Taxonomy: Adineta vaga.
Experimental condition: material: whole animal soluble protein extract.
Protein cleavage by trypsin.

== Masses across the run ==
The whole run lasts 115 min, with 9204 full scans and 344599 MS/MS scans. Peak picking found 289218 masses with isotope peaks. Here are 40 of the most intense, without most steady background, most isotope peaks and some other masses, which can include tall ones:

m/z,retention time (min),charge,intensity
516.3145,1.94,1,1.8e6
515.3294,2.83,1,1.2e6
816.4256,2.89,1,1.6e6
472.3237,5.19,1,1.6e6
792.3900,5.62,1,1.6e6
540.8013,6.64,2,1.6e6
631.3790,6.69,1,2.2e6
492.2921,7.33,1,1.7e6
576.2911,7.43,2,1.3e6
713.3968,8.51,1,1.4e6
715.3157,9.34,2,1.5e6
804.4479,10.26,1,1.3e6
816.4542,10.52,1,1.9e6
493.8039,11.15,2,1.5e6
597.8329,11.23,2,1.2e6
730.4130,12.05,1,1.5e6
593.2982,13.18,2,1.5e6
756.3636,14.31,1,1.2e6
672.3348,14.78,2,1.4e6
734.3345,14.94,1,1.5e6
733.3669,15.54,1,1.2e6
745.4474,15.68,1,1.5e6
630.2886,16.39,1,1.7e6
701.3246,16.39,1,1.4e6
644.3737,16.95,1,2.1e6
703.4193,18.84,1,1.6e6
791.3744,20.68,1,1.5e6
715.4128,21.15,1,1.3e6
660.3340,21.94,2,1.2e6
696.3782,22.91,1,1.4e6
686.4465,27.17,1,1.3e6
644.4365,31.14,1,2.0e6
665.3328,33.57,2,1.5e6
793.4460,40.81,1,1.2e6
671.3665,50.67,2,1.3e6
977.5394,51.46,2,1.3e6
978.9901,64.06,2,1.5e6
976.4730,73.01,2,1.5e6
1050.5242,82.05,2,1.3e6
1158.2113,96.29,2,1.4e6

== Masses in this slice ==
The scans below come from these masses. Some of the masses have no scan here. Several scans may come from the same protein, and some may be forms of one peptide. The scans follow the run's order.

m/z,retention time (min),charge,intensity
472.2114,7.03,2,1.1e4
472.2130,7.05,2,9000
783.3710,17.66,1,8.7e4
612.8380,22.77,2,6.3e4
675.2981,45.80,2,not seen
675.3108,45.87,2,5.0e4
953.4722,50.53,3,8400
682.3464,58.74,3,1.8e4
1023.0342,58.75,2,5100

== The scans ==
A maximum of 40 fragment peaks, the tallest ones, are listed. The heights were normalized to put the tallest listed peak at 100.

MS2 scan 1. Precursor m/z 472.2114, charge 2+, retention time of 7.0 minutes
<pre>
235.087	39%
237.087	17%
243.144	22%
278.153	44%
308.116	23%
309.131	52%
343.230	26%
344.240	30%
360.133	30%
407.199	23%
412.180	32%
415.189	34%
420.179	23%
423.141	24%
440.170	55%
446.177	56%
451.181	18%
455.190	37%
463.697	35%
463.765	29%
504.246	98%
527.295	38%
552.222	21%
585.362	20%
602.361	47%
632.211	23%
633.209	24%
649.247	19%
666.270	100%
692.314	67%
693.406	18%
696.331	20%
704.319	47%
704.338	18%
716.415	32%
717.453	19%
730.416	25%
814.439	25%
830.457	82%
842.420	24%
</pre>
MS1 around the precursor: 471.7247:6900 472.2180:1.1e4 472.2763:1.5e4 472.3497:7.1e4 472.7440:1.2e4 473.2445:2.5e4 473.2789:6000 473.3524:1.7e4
Candidate peptides:
- NHGMPEMK (confidence 99%)
From: Acetyl-coenzyme A synthetase (EDS130_LOCUS7345, A0A813W260, Adineta ricciae)
Annotated peaks: 235.087 is b2-NH3 | 278.153 is y2 | 309.131 is b3 | 407.199 is y3 | 415.189 is y7^2 | 423.141 is b4-NH3 | 440.170 is b4 | 463.697 is precursor-NH3^2 | 504.246 is y4 | 649.247 is b6-NH3 | 666.270 is b6 | 692.314 is y6

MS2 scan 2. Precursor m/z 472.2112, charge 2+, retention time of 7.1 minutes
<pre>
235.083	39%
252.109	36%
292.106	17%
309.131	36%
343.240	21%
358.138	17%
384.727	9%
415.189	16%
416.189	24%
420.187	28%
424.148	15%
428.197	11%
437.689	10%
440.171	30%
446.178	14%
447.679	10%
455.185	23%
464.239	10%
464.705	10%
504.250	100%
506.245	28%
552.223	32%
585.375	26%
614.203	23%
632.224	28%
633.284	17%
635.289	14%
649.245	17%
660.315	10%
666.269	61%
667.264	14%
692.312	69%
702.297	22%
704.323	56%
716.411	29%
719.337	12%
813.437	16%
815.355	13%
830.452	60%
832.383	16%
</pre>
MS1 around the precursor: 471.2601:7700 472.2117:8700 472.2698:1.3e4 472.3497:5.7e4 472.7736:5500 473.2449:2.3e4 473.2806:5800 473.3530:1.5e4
The same precursor as scan 1 and at about the same time. Recurring here: that scan's b3, b4, b6, y4, y6 and y7^2.
Candidate peptides:
- NHGMPEMK (confidence 99%)
From: Acetyl-coenzyme A synthetase (EDS130_LOCUS7345, A0A813W260, Adineta ricciae)
Annotated peaks: 235.083 is b2-NH3 | 252.109 is b2 | 292.106 is b3-NH3 | 309.131 is b3 | 415.189 is y7^2 | 440.171 is b4 | 504.250 is y4 | 635.289 is y5 | 649.245 is b6-NH3 | 666.269 is b6 | 692.312 is y6

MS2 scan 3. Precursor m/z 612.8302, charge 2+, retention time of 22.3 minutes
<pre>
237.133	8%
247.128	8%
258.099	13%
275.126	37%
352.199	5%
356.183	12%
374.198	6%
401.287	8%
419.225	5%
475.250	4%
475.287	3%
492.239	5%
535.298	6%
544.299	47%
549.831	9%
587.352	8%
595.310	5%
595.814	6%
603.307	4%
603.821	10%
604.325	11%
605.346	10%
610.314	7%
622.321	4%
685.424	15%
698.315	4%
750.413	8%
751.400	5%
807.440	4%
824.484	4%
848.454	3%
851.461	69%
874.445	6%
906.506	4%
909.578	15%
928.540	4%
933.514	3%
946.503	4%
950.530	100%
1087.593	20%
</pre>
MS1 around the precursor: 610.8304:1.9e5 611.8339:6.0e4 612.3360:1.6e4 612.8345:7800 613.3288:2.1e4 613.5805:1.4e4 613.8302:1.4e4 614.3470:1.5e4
Candidate peptides:
- HHVTYGELLR (confidence 99%)
From: Acetyl-coenzyme A synthetase (EDS130_LOCUS7345, A0A813W260, Adineta ricciae)
Annotated peaks: 237.133 is internal HV | 247.128 is a2 | 275.126 is b2 | 356.183 is b3-H2O | 374.198 is b3 | 401.287 is y3 | 535.298 is y9-H2O^2 | 544.299 is y9^2 | 587.352 is y5 | 603.821 is precursor-H2O^2 | 604.325 is precursor-H2O^2 13C | 750.413 is y6 | 851.461 is y7 | 933.514 is y8-NH3 | 950.530 is y8 | 1087.593 is y9

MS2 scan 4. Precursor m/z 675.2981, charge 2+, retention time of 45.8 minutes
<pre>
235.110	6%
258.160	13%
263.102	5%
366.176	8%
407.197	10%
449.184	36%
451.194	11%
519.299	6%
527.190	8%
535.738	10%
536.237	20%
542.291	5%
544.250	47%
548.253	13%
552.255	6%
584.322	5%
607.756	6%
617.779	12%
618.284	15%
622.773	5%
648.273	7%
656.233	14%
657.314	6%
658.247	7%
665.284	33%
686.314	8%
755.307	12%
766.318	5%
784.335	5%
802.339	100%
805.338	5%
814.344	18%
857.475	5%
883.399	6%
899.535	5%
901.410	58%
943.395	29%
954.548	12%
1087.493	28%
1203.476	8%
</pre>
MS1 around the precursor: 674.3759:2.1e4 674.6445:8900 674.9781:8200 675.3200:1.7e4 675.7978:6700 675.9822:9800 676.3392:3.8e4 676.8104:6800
Candidate peptides:
- DFWVHEEMEK (confidence 99%)
From: Acetyl-coenzyme A synthetase (EDS130_LOCUS7345, A0A813W260, Adineta ricciae)
Annotated peaks: 235.110 is a2 | 263.102 is b2 | 366.176 is internal VHE | 407.197 is y3 | 449.184 is b3 | 527.190 is internal HEEM | 535.738 is y8-NH3^2 | 536.237 is y4 | 544.250 is y8^2 | 548.253 is b4 | 552.255 is internal WVHE | 617.779 is y9^2 | 618.284 is y9^2 13C | 665.284 is y5 | 784.335 is y6-H2O | 802.339 is y6 | 814.344 is b6 | 883.399 is y7-H2O | 901.410 is y7 | 943.395 is b7 | 1087.493 is y8 | 1203.476 is b9

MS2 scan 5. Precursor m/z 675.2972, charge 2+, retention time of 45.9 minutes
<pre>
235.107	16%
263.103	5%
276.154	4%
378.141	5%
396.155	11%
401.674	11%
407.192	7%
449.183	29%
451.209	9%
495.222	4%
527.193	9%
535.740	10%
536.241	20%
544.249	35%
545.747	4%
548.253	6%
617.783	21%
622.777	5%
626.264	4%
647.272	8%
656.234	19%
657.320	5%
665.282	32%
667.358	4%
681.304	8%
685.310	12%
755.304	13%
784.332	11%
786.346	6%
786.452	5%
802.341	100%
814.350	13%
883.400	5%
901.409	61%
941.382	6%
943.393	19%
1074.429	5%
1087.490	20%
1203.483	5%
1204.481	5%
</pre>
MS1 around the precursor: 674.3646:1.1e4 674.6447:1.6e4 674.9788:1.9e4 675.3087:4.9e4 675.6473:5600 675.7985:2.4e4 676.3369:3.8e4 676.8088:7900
The same precursor as scan 4 and at about the same time. Recurring here: that scan's y3, y4, y5, y6, y7, y8, y8^2 and y9^2.
Candidate peptides:
- DFWVHEEMEK (confidence 99%)
From: Acetyl-coenzyme A synthetase (EDS130_LOCUS7345, A0A813W260, Adineta ricciae)
Annotated peaks: 235.107 is a2 | 263.103 is b2 | 276.154 is y2 | 378.141 is internal HEE-H2O | 396.155 is internal HEE | 401.674 is y6^2 | 407.192 is y3 | 449.183 is b3 | 451.209 is y7^2 | 495.222 is internal VHEE | 527.193 is internal HEEM | 535.740 is y8-NH3^2 | 536.241 is y4 | 544.249 is y8^2 | 548.253 is b4 | 617.783 is y9^2 | 647.272 is y5-H2O | 657.320 is a5 | 665.282 is y5 | 685.310 is b5 | 784.332 is y6-H2O | 802.341 is y6 | 814.350 is b6 | 883.400 is y7-H2O | 901.409 is y7 | 943.393 is b7 | 1074.429 is b8 | 1087.490 is y8 | 1203.483 is b9 | 1204.481 is b9 13C

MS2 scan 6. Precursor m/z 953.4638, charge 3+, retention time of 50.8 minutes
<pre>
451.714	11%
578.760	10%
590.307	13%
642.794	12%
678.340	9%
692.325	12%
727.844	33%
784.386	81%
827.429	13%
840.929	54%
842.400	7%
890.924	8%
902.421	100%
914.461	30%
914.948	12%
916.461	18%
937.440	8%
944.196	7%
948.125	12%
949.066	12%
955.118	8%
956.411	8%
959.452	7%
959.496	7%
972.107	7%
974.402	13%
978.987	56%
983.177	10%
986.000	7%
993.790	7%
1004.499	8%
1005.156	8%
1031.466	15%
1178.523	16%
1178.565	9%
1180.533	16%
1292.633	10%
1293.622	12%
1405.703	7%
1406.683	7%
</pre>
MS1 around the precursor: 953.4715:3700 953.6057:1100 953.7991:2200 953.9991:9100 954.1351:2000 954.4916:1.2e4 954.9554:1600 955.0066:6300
Candidate peptides:
- HIEHDHSTAQQVALIFEPDTPTESR (confidence 90%)
From: Acetyl-coenzyme A synthetase (EDS130_LOCUS7345, A0A813W260, Adineta ricciae)
Annotated peaks: 451.714 is y8^2 | 578.760 is b10^2 | 642.794 is b11^2 | 692.325 is b12^2 | 727.844 is b13^2 | 784.386 is b14^2 | 840.929 is b15^2 | 902.421 is y8 | 914.461 is b16^2 | 978.987 is b17^2 | 1031.466 is y9

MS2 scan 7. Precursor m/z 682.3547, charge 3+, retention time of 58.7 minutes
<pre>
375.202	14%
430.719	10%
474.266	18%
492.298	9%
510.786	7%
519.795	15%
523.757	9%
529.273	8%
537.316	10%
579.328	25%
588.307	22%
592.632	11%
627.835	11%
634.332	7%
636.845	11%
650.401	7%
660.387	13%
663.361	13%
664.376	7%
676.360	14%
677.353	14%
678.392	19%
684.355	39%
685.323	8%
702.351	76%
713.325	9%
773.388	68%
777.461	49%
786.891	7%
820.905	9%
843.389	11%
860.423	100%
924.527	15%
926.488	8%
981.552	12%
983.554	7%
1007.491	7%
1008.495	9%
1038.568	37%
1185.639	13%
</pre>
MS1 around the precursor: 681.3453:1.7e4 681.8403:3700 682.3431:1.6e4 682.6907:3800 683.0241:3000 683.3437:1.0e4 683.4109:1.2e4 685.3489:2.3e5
Candidate peptides:
- IGAIHSVVFGGFSANNVAER (confidence 99%)
From: Acetyl-coenzyme A synthetase (EDS130_LOCUS7345, A0A813W260, Adineta ricciae)
Annotated peaks: 375.202 is y3 | 430.719 is y8^2 | 474.266 is y4 | 492.298 is b5 | 510.786 is b11-H2O^2 | 519.795 is b11^2 | 523.757 is y10-H2O^2 | 579.328 is b6 | 588.307 is y5 | 627.835 is b13-H2O^2 | 636.845 is b13^2 | 650.401 is a7 | 660.387 is b7-H2O | 663.361 is b14-H2O^2 | 676.360 is precursor-H2O^3 | 678.392 is b7 | 684.355 is y6-H2O | 685.323 is y6-NH3 | 702.351 is y6 | 773.388 is y7 | 777.461 is b8 | 843.389 is y8-NH3 | 860.423 is y8 | 924.527 is b9 | 981.552 is b10 | 1007.491 is y9 | 1008.495 is y9 13C | 1038.568 is b11 | 1185.639 is b12

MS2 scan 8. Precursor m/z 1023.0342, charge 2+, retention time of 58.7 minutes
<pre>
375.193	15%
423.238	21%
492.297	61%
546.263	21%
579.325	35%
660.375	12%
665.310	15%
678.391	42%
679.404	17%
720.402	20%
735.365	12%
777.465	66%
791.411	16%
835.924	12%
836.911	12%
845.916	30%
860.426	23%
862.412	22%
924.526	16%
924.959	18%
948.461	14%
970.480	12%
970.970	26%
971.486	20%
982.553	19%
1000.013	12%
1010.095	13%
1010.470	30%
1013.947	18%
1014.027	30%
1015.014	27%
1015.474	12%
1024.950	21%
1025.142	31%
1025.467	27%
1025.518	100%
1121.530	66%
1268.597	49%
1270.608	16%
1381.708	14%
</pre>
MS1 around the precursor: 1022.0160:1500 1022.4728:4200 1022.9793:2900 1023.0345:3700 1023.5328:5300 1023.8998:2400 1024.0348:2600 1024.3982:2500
The same neutral mass as scan 7, at another charge and at about the same time. Shared peaks include that scan's b5, b6, b7, b8, b9, y3 and y8.
Candidate peptides:
- IGAIHSVVFGGFSANNVAER (confidence 90%)
From: Acetyl-coenzyme A synthetase (EDS130_LOCUS7345, A0A813W260, Adineta ricciae)
Annotated peaks: 375.193 is y3 | 492.297 is b5 | 579.325 is b6 | 660.375 is b7-H2O | 678.391 is b7 | 777.465 is b8 | 835.924 is b17^2 | 836.911 is y16-H2O^2 | 845.916 is y16^2 | 860.426 is y8 | 924.526 is b9 | 1014.027 is precursor-H2O^2 | 1121.530 is y11 | 1268.597 is y12

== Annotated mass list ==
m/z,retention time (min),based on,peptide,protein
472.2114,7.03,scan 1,NHGMPEMK,Acetyl-coenzyme A synthetase (A0A813W260)
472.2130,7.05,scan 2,NHGMPEMK,Acetyl-coenzyme A synthetase (A0A813W260)
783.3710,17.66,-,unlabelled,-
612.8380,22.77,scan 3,HHVTYGELLR,Acetyl-coenzyme A synthetase (A0A813W260)
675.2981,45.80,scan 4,DFWVHEEMEK,Acetyl-coenzyme A synthetase (A0A813W260)
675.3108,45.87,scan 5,DFWVHEEMEK,Acetyl-coenzyme A synthetase (A0A813W260)
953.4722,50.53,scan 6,HIEHDHSTAQQVALIFEPDTPTESR,Acetyl-coenzyme A synthetase (A0A813W260)
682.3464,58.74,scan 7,IGAIHSVVFGGFSANNVAER,Acetyl-coenzyme A synthetase (A0A813W260)
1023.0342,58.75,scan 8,IGAIHSVVFGGFSANNVAER,Acetyl-coenzyme A synthetase (A0A813W260)

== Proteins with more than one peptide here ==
- Scans 1, 2, 3, 4, 5, 6, 7 and 8: 5 peptides of Acetyl-coenzyme A synthetase (EDS130_LOCUS7345, A0A813W260, Adineta ricciae). These scans cover residues 174-208, 248-267, 316-323 and 340-349 of its 758 residues.